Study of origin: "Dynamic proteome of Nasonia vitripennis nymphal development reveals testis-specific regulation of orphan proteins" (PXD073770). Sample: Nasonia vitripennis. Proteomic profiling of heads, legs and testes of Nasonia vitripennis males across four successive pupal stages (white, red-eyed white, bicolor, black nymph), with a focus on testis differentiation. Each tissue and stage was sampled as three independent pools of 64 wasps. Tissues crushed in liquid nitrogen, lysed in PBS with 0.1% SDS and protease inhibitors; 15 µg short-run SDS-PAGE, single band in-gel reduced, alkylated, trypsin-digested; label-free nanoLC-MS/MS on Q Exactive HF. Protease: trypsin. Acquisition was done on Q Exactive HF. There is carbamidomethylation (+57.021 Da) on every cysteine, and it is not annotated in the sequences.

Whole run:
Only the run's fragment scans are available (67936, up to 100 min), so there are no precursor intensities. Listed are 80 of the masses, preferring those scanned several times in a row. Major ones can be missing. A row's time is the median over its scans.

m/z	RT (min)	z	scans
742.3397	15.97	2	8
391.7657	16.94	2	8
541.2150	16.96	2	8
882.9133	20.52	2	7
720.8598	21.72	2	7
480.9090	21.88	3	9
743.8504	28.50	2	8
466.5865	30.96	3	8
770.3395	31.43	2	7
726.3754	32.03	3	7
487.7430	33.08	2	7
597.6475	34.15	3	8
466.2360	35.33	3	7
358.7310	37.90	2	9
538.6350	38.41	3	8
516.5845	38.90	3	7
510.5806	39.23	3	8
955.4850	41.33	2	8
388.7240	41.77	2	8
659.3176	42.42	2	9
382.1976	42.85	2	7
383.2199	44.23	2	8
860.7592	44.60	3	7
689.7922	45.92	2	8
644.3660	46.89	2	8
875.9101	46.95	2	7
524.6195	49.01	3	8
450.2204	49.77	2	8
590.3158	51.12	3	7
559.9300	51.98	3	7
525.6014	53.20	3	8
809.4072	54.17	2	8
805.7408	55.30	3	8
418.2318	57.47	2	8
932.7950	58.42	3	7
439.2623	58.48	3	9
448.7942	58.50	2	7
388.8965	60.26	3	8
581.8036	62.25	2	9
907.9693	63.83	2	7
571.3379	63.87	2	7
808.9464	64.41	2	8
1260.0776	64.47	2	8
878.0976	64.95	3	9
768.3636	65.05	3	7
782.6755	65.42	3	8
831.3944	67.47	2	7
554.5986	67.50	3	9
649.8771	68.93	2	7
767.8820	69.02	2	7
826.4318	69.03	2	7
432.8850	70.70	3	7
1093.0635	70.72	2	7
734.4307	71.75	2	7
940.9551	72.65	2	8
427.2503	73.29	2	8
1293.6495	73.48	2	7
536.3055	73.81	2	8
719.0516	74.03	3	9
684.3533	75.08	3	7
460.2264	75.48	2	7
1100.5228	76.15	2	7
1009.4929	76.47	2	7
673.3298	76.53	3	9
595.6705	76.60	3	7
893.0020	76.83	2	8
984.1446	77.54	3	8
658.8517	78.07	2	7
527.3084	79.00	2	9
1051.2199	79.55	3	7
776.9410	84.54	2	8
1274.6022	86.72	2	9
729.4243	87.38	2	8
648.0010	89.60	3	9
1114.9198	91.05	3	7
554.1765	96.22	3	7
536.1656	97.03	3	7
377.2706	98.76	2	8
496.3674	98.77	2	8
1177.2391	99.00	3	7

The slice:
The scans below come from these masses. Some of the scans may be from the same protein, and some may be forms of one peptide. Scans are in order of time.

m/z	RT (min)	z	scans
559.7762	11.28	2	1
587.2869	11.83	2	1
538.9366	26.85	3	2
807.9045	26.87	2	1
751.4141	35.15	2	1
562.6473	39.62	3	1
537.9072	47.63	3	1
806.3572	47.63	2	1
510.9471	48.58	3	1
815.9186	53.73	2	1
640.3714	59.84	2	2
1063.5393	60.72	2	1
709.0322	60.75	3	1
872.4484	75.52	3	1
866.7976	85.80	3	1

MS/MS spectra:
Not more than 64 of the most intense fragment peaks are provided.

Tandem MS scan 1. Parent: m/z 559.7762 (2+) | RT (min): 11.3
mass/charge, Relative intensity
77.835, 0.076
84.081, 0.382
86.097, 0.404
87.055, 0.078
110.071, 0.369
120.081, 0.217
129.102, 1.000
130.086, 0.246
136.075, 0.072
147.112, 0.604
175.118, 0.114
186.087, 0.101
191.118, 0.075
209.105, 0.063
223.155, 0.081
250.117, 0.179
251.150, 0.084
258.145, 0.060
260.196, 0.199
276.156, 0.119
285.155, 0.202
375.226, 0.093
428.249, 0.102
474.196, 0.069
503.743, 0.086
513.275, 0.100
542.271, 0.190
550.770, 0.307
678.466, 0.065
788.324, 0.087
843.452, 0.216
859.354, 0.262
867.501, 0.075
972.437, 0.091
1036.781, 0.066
Match: RSDDNAEALK
Match probability: 85%
Annotation: 84.081 is imm K-NH3, 86.097 is imm L/I, 87.055 is imm N, 129.102 is y_1-H2O, 130.086 is y_1-NH3, 147.112 is y_1, 260.196 is y_2, 474.196 is b_4, 550.770 is parent-H2O 2+, 788.324 is b_7, 859.354 is b_8, 972.437 is b_9

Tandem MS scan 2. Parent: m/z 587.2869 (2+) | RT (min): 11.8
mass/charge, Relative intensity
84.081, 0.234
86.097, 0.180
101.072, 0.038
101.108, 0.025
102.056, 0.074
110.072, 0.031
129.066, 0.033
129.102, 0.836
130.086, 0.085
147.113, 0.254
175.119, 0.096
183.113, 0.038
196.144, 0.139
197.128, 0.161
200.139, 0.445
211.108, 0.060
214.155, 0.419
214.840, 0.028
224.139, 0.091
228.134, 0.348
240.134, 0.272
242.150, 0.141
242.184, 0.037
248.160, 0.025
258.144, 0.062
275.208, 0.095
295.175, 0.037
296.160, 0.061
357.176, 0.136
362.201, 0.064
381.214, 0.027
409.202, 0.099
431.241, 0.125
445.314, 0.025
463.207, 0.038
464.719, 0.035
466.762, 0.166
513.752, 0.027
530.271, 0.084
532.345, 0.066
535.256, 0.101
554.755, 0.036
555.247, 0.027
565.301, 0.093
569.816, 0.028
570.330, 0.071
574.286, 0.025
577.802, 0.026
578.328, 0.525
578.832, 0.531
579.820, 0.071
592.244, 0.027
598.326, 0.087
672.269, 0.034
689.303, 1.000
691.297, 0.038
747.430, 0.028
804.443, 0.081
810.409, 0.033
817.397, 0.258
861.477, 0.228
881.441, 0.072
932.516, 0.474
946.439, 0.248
Match: NLEKPECQR
Match probability: 99%
Annotation: 84.081 is imm K-NH3, 86.097 is imm L/I, 101.072 is imm Q, 101.108 is imm K, 102.056 is imm E, 175.119 is y_1, 200.139 is a_2, 211.108 is b_2-NH3, 228.134 is b_2, 357.176 is b_3, 409.202 is y_6 2+, 463.207 is y_3, 464.719 is y_7-H2O 2+, 530.271 is y_8 2+, 565.301 is b_5-NH3, 592.244 is y_4, 672.269 is y_5-NH3, 689.303 is y_5, 817.397 is y_6, 946.439 is y_7
Likely co-fragmented peptide: QIAGGSQSGLKK/2 at m/z 587.33, with 147.113 is y_1, 242.150 is b_2, 275.208 is y_2, 445.314 is y_4, 532.345 is y_5, 747.430 is y_7, 861.477 is y_9, 932.516 is y_10

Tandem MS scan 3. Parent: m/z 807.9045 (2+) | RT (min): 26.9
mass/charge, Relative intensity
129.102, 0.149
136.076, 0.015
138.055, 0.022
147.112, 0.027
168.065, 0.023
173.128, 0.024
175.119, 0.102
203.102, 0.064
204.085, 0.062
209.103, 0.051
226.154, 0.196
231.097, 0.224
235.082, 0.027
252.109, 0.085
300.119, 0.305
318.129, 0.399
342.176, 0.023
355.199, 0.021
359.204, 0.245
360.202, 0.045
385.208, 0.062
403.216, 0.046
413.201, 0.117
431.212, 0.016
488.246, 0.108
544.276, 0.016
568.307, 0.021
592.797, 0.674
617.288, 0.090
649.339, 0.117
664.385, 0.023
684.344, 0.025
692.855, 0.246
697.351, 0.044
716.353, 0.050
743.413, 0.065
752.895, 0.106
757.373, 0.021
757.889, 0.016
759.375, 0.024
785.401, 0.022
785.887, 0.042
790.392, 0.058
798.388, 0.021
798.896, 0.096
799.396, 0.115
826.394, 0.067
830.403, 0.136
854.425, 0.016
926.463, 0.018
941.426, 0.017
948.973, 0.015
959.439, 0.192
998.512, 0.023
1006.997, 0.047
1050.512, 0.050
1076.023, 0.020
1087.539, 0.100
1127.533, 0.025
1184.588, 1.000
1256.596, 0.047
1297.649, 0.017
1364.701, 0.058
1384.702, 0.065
Match: TESLPKENVEEPSR
Match probability: 99%
Annotation: 175.119 is y_1, 203.102 is a_2, 226.154 is int(PK), 231.097 is b_2, 300.119 is b_3-H2O, 318.129 is b_3, 342.176 is y_3-NH3, 355.199 is int(PKE), 359.204 is y_3, 403.216 is a_4, 413.201 is b_4-H2O, 431.212 is b_4, 488.246 is y_4, 544.276 is y_9 2+, 568.307 is int(PKENV), 592.797 is y_10 2+, 617.288 is y_5, 649.339 is y_11 2+, 684.344 is y_12-NH3 2+, 692.855 is y_12 2+, 697.351 is int(PKENVE), 716.353 is y_6, 757.373 is y_13 2+, 785.401 is b_7, 798.896 is parent-H2O 2+, 799.396 is parent-H2O 2+ isotope, 830.403 is y_7, 941.426 is y_8-H2O, 959.439 is y_8, 998.512 is b_9, 1087.539 is y_9, 1184.588 is y_10, 1256.596 is b_11, 1384.702 is y_12

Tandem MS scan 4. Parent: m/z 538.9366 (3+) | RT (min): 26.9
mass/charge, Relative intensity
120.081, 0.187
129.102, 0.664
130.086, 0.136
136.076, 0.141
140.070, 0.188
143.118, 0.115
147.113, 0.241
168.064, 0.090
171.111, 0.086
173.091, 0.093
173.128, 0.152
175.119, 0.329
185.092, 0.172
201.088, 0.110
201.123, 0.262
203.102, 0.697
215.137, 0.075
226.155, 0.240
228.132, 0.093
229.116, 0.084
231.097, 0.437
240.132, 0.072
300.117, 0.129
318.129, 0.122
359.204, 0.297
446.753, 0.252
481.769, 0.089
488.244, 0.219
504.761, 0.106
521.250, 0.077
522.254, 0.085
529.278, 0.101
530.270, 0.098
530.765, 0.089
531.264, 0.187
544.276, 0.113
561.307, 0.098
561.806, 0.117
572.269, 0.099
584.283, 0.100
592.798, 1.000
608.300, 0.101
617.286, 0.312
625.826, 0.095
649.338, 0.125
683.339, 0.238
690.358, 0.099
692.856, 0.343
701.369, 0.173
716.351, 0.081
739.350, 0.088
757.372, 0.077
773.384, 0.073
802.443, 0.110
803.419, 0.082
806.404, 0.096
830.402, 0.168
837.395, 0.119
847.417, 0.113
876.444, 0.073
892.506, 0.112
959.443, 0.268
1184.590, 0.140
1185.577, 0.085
Same neutral mass as scan 3, in a different charge state and at about the same time. Recurring here: that scan's y_7, y_8, y_9 2+, y_10, y_10 2+, y_11 2+, y_12 2+ and y_13 2+.
Match: TESLPKENVEEPSR
Match probability: 99%
Annotation: 173.128 is int(SL-CO), 175.119 is y_1, 185.092 is int(PS), 201.123 is int(SL), 203.102 is a_2, 226.155 is int(PK), 229.116 is int(VE), 231.097 is b_2, 300.117 is b_3-H2O, 318.129 is b_3, 359.204 is y_3, 488.244 is y_4, 544.276 is y_9 2+, 584.283 is y_10-NH3 2+, 592.798 is y_10 2+, 617.286 is y_5, 649.338 is y_11 2+, 692.856 is y_12 2+, 716.351 is y_6, 757.372 is y_13 2+, 830.402 is y_7, 959.443 is y_8, 1184.590 is y_10

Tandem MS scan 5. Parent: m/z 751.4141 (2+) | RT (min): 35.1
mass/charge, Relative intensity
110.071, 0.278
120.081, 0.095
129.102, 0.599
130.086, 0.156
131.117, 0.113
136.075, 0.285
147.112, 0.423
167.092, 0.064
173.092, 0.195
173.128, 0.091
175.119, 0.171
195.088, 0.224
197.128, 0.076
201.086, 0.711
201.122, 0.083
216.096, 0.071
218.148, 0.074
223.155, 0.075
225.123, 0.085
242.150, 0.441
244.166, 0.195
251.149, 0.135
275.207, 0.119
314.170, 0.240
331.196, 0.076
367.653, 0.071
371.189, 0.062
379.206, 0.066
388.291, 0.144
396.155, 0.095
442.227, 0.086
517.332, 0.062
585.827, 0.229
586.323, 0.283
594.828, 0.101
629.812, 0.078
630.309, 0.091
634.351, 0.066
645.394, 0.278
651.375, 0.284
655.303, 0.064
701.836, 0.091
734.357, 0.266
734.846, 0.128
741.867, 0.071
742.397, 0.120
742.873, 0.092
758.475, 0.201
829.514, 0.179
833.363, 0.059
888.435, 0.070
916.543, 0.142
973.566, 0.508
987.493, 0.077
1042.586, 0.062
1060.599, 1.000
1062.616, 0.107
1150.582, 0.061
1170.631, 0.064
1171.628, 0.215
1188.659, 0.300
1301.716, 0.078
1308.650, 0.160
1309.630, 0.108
Match: AEIQSGSALGAELKK
Match probability: 99%
Annotation: 129.102 is y_1-H2O, 130.086 is y_1-NH3, 147.112 is y_1, 173.092 is a_2, 201.086 is b_2, 216.096 is int(QS), 242.150 is int(IQ), 275.207 is y_2, 314.170 is b_3, 371.189 is int(EIQ), 388.291 is y_3, 442.227 is b_4, 517.332 is y_4, 585.827 is y_12-H2O 2+, 586.323 is y_12-NH3 2+, 594.828 is y_12 2+, 645.394 is y_6, 651.375 is y_13 2+, 655.303 is b_7-H2O, 758.475 is y_7, 829.514 is y_8, 916.543 is y_9, 973.566 is y_10, 1042.586 is y_11-H2O, 1060.599 is y_11, 1171.628 is y_12-NH3, 1188.659 is y_12

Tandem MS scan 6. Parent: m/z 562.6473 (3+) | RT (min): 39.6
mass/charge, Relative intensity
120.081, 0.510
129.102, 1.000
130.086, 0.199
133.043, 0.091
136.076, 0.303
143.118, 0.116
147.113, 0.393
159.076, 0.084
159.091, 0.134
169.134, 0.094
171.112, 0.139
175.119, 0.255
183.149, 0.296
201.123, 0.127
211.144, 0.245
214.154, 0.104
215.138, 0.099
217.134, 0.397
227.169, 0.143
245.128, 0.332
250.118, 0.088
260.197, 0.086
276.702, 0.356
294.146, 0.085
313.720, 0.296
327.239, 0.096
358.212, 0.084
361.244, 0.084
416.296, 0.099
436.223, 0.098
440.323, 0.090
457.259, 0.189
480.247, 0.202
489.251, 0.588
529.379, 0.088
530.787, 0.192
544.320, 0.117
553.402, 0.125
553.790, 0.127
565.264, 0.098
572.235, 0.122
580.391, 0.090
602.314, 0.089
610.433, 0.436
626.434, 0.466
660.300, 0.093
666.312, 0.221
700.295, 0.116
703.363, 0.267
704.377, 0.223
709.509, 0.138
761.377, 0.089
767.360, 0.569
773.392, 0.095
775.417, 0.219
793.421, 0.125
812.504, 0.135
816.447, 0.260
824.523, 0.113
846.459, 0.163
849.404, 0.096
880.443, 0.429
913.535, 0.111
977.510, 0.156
Match: VAMKDDITGEPLIKR
Match probability: 90%
Annotation: 143.118 is a_2, 171.112 is b_2, 175.119 is y_1, 313.720 is y_5 2+, 416.296 is y_3, 529.379 is y_4, 626.434 is y_5, 660.300 is b_6, 773.392 is b_7, 812.504 is y_7, 913.535 is y_8

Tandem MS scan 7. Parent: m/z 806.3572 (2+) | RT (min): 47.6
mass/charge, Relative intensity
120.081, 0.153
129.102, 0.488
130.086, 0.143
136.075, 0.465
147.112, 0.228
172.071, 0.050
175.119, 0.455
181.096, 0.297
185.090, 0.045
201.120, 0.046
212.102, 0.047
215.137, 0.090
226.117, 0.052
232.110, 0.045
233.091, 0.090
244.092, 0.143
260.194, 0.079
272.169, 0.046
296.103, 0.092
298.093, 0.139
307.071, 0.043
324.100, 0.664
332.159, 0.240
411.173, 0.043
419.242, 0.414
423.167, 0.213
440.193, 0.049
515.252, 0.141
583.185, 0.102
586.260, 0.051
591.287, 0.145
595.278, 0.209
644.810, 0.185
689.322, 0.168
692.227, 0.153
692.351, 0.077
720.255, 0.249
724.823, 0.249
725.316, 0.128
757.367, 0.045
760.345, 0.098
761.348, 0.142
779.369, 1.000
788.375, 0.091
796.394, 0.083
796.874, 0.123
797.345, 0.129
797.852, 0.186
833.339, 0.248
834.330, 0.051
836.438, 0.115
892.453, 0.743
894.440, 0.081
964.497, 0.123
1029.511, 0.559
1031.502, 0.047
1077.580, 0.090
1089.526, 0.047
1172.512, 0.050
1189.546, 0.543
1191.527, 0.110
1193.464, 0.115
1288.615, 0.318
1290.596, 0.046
Match: YCVCHLSTGDMLR
Match probability: 99%
Annotation: 136.075 is imm Y, 175.119 is y_1, 296.103 is a_2, 298.093 is int(CH), 324.100 is b_2, 419.242 is y_3, 423.167 is b_3, 515.252 is y_9 2+, 586.260 is y_10-H2O 2+, 591.287 is y_5, 595.278 is y_10 2+, 644.810 is y_11 2+, 720.255 is b_5, 724.823 is y_12 2+, 761.348 is y_7-H2O, 779.369 is y_7, 797.345 is parent-H2O 2+, 797.852 is parent-NH3 2+, 833.339 is b_6, 892.453 is y_8, 1029.511 is y_9, 1172.512 is y_10-NH3, 1189.546 is y_10, 1193.464 is b_10, 1288.615 is y_11

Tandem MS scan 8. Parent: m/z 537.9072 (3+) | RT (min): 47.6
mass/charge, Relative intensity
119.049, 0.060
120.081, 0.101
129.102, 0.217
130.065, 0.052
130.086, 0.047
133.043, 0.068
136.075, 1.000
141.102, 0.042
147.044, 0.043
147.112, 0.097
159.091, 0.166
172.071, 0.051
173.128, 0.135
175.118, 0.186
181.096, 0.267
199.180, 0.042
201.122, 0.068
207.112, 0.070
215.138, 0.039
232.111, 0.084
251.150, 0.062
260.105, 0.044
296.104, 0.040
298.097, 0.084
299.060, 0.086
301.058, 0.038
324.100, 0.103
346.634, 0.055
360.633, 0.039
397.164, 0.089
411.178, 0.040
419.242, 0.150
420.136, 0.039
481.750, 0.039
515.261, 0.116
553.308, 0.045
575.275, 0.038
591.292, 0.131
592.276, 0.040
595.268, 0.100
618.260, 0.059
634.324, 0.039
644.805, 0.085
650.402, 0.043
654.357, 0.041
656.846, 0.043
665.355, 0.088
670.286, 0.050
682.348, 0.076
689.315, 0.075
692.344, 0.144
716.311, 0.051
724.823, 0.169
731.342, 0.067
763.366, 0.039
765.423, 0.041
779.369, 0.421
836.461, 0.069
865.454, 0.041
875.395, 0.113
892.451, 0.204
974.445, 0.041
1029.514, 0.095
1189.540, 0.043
The same neutral mass as scan 7, in a different charge state and at about the same time. The peaks in common include that scan's y_7, y_8, y_9, y_9 2+, y_10, y_10 2+, y_11 2+ and y_12 2+.
Match: YCVCHLSTGDMLR
Match probability: 99%
Annotation: 133.043 is imm C(cam), 136.075 is imm Y, 173.128 is int(LS-CO), 175.118 is y_1, 201.122 is int(LS), 232.111 is int(CV-CO), 251.150 is int(HL), 260.105 is int(CV), 296.104 is a_2, 298.097 is int(CH), 324.100 is b_2, 360.633 is b_5 2+, 397.164 is int(VCH), 411.178 is int(CHL), 419.242 is y_3, 420.136 is int(CVC), 515.261 is y_9 2+, 591.292 is y_5, 595.268 is y_10 2+, 644.805 is y_11 2+, 692.344 is y_6, 716.311 is y_12-NH3 2+, 724.823 is y_12 2+, 779.369 is y_7, 892.451 is y_8, 1029.514 is y_9, 1189.540 is y_10

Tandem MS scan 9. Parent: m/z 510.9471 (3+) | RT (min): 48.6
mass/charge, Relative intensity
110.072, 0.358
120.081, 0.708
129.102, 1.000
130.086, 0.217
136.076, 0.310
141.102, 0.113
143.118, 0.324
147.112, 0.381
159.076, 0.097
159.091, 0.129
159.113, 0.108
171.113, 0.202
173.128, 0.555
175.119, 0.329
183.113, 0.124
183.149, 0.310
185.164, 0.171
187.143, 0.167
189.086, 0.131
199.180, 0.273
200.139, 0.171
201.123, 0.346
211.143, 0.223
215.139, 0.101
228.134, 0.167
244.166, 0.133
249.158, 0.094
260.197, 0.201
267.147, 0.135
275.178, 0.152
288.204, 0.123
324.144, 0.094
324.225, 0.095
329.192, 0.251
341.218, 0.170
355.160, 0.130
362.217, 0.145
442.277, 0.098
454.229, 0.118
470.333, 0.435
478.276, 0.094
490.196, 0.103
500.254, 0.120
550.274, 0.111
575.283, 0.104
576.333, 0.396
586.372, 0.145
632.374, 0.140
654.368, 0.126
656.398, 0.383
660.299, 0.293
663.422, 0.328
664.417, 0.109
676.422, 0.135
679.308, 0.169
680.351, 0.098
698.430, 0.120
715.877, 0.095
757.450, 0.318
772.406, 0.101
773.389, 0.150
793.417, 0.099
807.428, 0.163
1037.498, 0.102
Match: VAMKDDITGEPLIK selected as M+1
Match probability: 99%
Annotation: 129.102 is y_1-H2O, 130.086 is y_1-NH3, 143.118 is a_2, 147.112 is y_1, 171.113 is b_2, 187.143 is y_3 2+, 260.197 is y_2, 324.225 is int(PLI), 470.333 is y_4, 490.196 is int(MKDD), 656.398 is y_6, 660.299 is b_6, 680.351 is y_12 2+, 715.877 is y_13 2+, 757.450 is y_7, 773.389 is b_7

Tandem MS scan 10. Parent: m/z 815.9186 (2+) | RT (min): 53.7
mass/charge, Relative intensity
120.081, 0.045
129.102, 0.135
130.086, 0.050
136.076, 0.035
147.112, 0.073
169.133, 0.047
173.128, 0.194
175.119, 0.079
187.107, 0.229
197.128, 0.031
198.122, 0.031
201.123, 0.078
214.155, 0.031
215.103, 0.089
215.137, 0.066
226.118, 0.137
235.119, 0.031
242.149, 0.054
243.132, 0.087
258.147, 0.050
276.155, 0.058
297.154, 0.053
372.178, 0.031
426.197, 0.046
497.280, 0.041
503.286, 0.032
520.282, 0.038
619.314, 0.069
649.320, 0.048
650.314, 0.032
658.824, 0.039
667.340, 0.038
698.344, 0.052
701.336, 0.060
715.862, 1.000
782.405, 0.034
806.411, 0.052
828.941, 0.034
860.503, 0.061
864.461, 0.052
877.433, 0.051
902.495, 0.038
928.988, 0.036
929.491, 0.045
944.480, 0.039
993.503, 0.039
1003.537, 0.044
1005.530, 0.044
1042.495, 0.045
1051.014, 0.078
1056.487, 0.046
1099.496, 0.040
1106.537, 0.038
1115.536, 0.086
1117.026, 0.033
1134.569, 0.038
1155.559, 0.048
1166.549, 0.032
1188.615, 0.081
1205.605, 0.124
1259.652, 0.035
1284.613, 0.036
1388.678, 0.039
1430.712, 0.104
Match: TVPQAEKLDEMLEK
Match probability: 99%
Annotation: 129.102 is y_1-H2O, 130.086 is y_1-NH3, 147.112 is y_1, 169.133 is int(VP-CO), 173.128 is a_2, 197.128 is int(VP), 198.122 is int(PQ-CO), 201.123 is b_2, 215.137 is int(LE-CO), 226.118 is int(PQ), 243.132 is int(LE), 258.147 is y_2-H2O, 276.155 is y_2, 297.154 is int(PQA), 426.197 is int(PQAE), 520.282 is y_4, 649.320 is y_5, 658.824 is y_11-NH3 2+, 667.340 is y_11 2+, 715.862 is y_12 2+, 877.433 is y_7, 1005.530 is y_8, 1134.569 is y_9, 1205.605 is y_10, 1430.712 is y_12

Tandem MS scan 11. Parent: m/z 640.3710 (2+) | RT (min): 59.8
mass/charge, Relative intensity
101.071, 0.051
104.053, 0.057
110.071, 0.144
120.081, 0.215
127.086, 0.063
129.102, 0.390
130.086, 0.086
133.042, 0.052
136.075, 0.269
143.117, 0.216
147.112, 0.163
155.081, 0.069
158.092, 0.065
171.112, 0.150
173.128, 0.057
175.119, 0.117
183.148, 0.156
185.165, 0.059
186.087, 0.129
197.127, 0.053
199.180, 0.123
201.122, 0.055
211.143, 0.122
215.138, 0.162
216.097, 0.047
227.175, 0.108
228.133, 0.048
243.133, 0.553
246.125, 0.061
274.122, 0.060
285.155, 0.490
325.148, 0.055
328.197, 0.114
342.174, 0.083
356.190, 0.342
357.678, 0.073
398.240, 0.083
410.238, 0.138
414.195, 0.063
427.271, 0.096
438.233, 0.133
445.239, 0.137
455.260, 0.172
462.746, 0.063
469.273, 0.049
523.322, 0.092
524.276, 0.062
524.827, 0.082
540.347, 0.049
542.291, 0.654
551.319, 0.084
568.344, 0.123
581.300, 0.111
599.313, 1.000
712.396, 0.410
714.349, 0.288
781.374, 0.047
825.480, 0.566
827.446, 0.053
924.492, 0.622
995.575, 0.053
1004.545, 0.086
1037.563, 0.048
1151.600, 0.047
Match: GINAVLLGPPGSGK
Match probability: 99%
Annotation: 127.086 is int(GP-CO), 129.102 is y_1-H2O, 130.086 is y_1-NH3, 143.117 is a_2, 147.112 is y_1, 155.081 is int(GP), 158.092 is int(NA-CO), 171.112 is b_2, 186.087 is int(NA), 199.180 is int(LL-CO), 227.175 is int(LL), 228.133 is int(IN), 285.155 is b_3, 328.197 is a_4, 356.190 is b_4, 398.240 is int(INAV), 438.233 is b_5-NH3, 445.239 is y_5, 455.260 is b_5, 524.276 is y_6-H2O, 540.347 is a_6, 542.291 is y_6, 551.319 is b_6-NH3, 568.344 is b_6, 581.300 is y_7-H2O, 599.313 is y_7, 712.396 is y_8, 825.480 is y_9

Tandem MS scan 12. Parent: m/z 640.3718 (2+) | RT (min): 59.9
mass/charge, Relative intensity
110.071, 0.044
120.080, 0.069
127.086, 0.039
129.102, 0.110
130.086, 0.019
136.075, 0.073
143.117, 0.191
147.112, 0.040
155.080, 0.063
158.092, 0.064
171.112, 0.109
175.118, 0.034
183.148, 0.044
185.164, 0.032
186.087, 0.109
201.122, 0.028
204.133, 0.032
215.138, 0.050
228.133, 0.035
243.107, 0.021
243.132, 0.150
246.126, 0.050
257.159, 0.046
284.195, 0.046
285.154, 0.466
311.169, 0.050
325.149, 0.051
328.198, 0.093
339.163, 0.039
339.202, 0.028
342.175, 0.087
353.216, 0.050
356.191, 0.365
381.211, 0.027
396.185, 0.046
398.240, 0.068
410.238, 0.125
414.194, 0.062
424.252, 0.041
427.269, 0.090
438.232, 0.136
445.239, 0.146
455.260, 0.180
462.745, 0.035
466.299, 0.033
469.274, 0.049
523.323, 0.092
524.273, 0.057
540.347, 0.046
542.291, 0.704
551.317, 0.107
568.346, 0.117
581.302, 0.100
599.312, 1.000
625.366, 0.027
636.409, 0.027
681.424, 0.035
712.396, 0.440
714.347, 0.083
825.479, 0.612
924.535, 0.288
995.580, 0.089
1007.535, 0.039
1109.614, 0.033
The same precursor as scan 11 and at about the same time. Recurring here: that scan's b_5, b_6, y_1, y_5, y_6, y_7, y_8 and y_9.
Match: GINAVLLGPPGSGK
Match probability: 99%
Annotation: 127.086 is int(GP-CO), 129.102 is y_1-H2O, 130.086 is y_1-NH3, 143.117 is a_2, 147.112 is y_1, 155.080 is int(GP), 158.092 is int(NA-CO), 171.112 is b_2, 186.087 is int(NA), 204.133 is y_2, 228.133 is int(IN), 257.159 is a_3, 284.195 is int(AVL), 285.154 is b_3, 328.198 is a_4, 339.163 is b_4-NH3, 356.191 is b_4, 396.185 is int(PPGSG), 398.240 is int(INAV), 438.232 is b_5-NH3, 445.239 is y_5, 455.260 is b_5, 540.347 is a_6, 542.291 is y_6, 551.317 is b_6-NH3, 568.346 is b_6, 581.302 is y_7-H2O, 599.312 is y_7, 681.424 is b_7, 712.396 is y_8, 825.479 is y_9, 995.580 is y_11

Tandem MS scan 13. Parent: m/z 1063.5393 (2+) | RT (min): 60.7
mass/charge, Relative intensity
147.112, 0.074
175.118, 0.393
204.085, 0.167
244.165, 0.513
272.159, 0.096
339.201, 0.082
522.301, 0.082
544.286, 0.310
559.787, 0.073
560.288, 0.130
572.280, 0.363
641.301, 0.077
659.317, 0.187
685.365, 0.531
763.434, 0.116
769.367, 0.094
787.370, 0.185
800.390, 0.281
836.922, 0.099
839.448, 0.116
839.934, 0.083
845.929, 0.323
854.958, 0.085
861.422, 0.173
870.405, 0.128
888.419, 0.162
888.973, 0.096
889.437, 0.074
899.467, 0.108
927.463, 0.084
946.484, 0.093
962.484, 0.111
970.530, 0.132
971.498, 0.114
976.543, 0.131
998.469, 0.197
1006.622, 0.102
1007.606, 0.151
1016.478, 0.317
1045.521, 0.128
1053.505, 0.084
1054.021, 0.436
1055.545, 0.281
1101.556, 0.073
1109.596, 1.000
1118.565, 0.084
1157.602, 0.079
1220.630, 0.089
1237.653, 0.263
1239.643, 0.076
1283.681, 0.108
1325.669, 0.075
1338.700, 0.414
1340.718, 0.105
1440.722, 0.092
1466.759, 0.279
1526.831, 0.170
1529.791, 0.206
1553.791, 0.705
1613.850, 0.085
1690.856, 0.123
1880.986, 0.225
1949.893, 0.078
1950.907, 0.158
Match: LASYHSQTQPLVDYYALR selected as M+1
Match probability: 99%
Annotation: 175.118 is y_1, 244.165 is a_3, 272.159 is b_3, 339.201 is int(QPL), 522.301 is y_4, 544.286 is a_5, 572.280 is b_5, 641.301 is b_6-H2O, 659.317 is b_6, 685.365 is y_5, 769.367 is b_7-H2O, 787.370 is b_7, 800.390 is y_6, 836.922 is y_14-H2O 2+, 845.929 is y_14 2+, 870.405 is b_8-H2O, 888.419 is b_8, 899.467 is y_7, 927.463 is y_15 2+, 998.469 is b_9-H2O, 1016.478 is b_9, 1054.021 is parent-H2O 2+, 1109.596 is y_9, 1220.630 is y_10-NH3, 1237.653 is y_10, 1338.700 is y_11, 1466.759 is y_12, 1553.791 is y_13, 1690.856 is y_14

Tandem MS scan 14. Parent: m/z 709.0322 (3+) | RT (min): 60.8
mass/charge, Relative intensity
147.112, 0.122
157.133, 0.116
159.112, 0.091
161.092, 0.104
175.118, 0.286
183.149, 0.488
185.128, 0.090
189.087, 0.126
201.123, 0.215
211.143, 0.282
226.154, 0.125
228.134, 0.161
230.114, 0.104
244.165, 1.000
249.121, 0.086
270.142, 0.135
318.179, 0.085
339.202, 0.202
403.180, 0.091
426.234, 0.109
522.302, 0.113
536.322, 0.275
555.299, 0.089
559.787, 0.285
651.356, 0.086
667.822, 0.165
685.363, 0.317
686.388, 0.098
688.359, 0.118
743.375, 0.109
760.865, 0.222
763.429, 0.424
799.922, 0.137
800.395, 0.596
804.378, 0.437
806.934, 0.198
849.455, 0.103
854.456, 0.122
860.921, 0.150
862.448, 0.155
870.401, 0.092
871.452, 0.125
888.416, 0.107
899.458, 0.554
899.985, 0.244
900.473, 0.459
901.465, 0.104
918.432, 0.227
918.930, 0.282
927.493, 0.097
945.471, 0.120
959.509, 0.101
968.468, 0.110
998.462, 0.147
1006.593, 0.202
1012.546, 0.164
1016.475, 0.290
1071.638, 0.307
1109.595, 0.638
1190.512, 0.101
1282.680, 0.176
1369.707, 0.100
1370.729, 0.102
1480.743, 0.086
Match: LASYHSQTQPLVDYYALR
Match probability: 99%
Annotation: 157.133 is a_2, 175.118 is y_1, 185.128 is b_2, 244.165 is a_3, 339.202 is int(QPL), 522.302 is y_4, 555.299 is y_9 2+, 685.363 is y_5, 800.395 is y_6, 870.401 is b_8-H2O, 888.416 is b_8, 899.458 is y_7, 998.462 is b_9-H2O, 1012.546 is y_8, 1016.475 is b_9, 1109.595 is y_9

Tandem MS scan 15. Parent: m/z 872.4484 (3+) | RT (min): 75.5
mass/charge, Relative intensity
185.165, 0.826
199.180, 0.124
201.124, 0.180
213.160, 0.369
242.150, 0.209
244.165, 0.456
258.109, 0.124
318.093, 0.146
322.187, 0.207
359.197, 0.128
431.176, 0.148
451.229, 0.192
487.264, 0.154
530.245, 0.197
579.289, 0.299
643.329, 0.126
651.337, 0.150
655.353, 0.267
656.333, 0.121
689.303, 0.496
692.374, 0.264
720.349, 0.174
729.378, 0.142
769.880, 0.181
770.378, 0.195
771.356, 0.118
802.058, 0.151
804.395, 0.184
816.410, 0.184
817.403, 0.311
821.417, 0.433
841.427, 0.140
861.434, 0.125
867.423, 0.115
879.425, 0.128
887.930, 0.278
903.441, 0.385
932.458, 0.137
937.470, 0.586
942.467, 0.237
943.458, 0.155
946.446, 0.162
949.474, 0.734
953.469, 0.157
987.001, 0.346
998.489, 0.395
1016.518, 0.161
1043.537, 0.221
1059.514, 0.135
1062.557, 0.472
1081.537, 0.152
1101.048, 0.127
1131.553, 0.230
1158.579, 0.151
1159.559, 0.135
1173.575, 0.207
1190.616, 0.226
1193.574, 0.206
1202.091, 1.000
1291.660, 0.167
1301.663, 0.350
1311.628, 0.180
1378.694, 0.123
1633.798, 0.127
Relative to scan 2, this peptide measures about 1441.76 Da heavier. The peaks in common include scan 2's y_5, y_6 and y_7.
Match: LVSDDLVVNMIDKNLEKPECQR
Match probability: 90%
Annotation: 185.165 is a_2, 213.160 is b_2, 318.093 is int(SDD), 431.176 is int(SDDL), 530.245 is b_5, 643.329 is b_6, 651.337 is y_10 2+, 689.303 is y_5, 770.378 is b_14-NH3 2+, 817.403 is y_6, 879.425 is y_14-NH3 2+, 887.930 is y_14 2+, 937.470 is y_15 2+, 946.446 is y_7, 987.001 is y_16 2+, 1043.537 is y_17 2+, 1059.514 is y_8, 1101.048 is y_18 2+, 1158.579 is y_19 2+, 1173.575 is y_9, 1193.574 is y_20-NH3 2+, 1202.091 is y_20 2+, 1301.663 is y_10

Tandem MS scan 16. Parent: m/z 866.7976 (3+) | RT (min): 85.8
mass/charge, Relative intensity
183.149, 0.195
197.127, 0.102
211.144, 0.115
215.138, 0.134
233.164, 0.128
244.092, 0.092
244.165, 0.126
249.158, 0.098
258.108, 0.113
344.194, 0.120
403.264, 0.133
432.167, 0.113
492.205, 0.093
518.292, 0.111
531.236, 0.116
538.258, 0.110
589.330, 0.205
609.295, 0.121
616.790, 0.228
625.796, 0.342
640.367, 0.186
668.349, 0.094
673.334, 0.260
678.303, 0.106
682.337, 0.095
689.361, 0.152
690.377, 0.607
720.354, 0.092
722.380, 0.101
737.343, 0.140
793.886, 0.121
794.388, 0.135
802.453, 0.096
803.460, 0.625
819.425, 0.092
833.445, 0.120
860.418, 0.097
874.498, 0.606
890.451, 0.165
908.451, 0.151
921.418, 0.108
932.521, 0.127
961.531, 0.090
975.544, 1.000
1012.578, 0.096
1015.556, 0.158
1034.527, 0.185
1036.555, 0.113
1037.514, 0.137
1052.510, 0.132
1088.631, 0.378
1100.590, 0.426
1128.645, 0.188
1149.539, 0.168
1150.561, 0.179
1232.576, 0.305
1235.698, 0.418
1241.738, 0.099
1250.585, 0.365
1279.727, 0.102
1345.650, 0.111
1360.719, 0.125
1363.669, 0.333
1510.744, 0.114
Match: SSEQVFKDIDTIFLTAITADQKK
Match probability: 99%
Annotation: 197.127 is int(TI-H2O), 215.138 is int(TI), 244.092 is int(DQ), 258.108 is int(EQ), 403.264 is y_3, 432.167 is b_4, 518.292 is y_4, 531.236 is b_5, 589.330 is y_5, 616.790 is b_11-H2O 2+, 625.796 is b_11 2+, 673.334 is b_12-H2O 2+, 678.303 is b_6, 682.337 is b_12 2+, 690.377 is y_6, 803.460 is y_7, 874.498 is y_8, 921.418 is b_8, 975.544 is y_9, 1088.631 is y_10, 1149.539 is b_10, 1232.576 is b_11-H2O, 1235.698 is y_11, 1250.585 is b_11, 1345.650 is b_12-H2O, 1363.669 is b_12, 1510.744 is b_13

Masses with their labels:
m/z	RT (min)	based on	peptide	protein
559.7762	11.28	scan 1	RSDDNAEALK	Adenylate kinase (A0A7M7GCY1)
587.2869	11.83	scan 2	NLEKPECQR	Adenylate kinase (A0A7M7GCY1)
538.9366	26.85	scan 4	TESLPKENVEEPSR	Adenylate kinase (A0A7M7GCY1)
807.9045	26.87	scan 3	TESLPKENVEEPSR	Adenylate kinase (A0A7M7GCY1)
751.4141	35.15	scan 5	AEIQSGSALGAELKK	Adenylate kinase (A0A7M7GCY1)
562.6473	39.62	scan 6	VAMKDDITGEPLIKR	Adenylate kinase (A0A7M7GCY1)
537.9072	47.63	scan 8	YCVCHLSTGDMLR	Adenylate kinase (A0A7M7GCY1)
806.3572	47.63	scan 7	YCVCHLSTGDMLR	Adenylate kinase (A0A7M7GCY1)
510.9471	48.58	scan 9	VAMKDDITGEPLIK selected as M+1	Adenylate kinase (A0A7M7GCY1)
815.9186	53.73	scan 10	TVPQAEKLDEMLEK	Adenylate kinase (A0A7M7GCY1)
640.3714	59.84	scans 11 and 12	GINAVLLGPPGSGK	Adenylate kinase (A0A7M7GCY1)
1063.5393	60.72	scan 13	LASYHSQTQPLVDYYALR selected as M+1	Adenylate kinase (A0A7M7GCY1)
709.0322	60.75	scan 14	LASYHSQTQPLVDYYALR	Adenylate kinase (A0A7M7GCY1)
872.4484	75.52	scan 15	LVSDDLVVNMIDKNLEKPECQR	Adenylate kinase (A0A7M7GCY1)
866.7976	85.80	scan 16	SSEQVFKDIDTIFLTAITADQKK	Adenylate kinase (A0A7M7GCY1)

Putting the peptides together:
- Scans 1, 2, 3, 4, 5, 6, 7, 8, 9, 10, 11, 12, 13, 14, 15 and 16: 12 peptides of Adenylate kinase (100123971, A0A7M7GCY1). These scans cover residues 5-32, 43-70, 77-98, 108-121, 165-188, 191-208 and 219-241 of its 249 residues.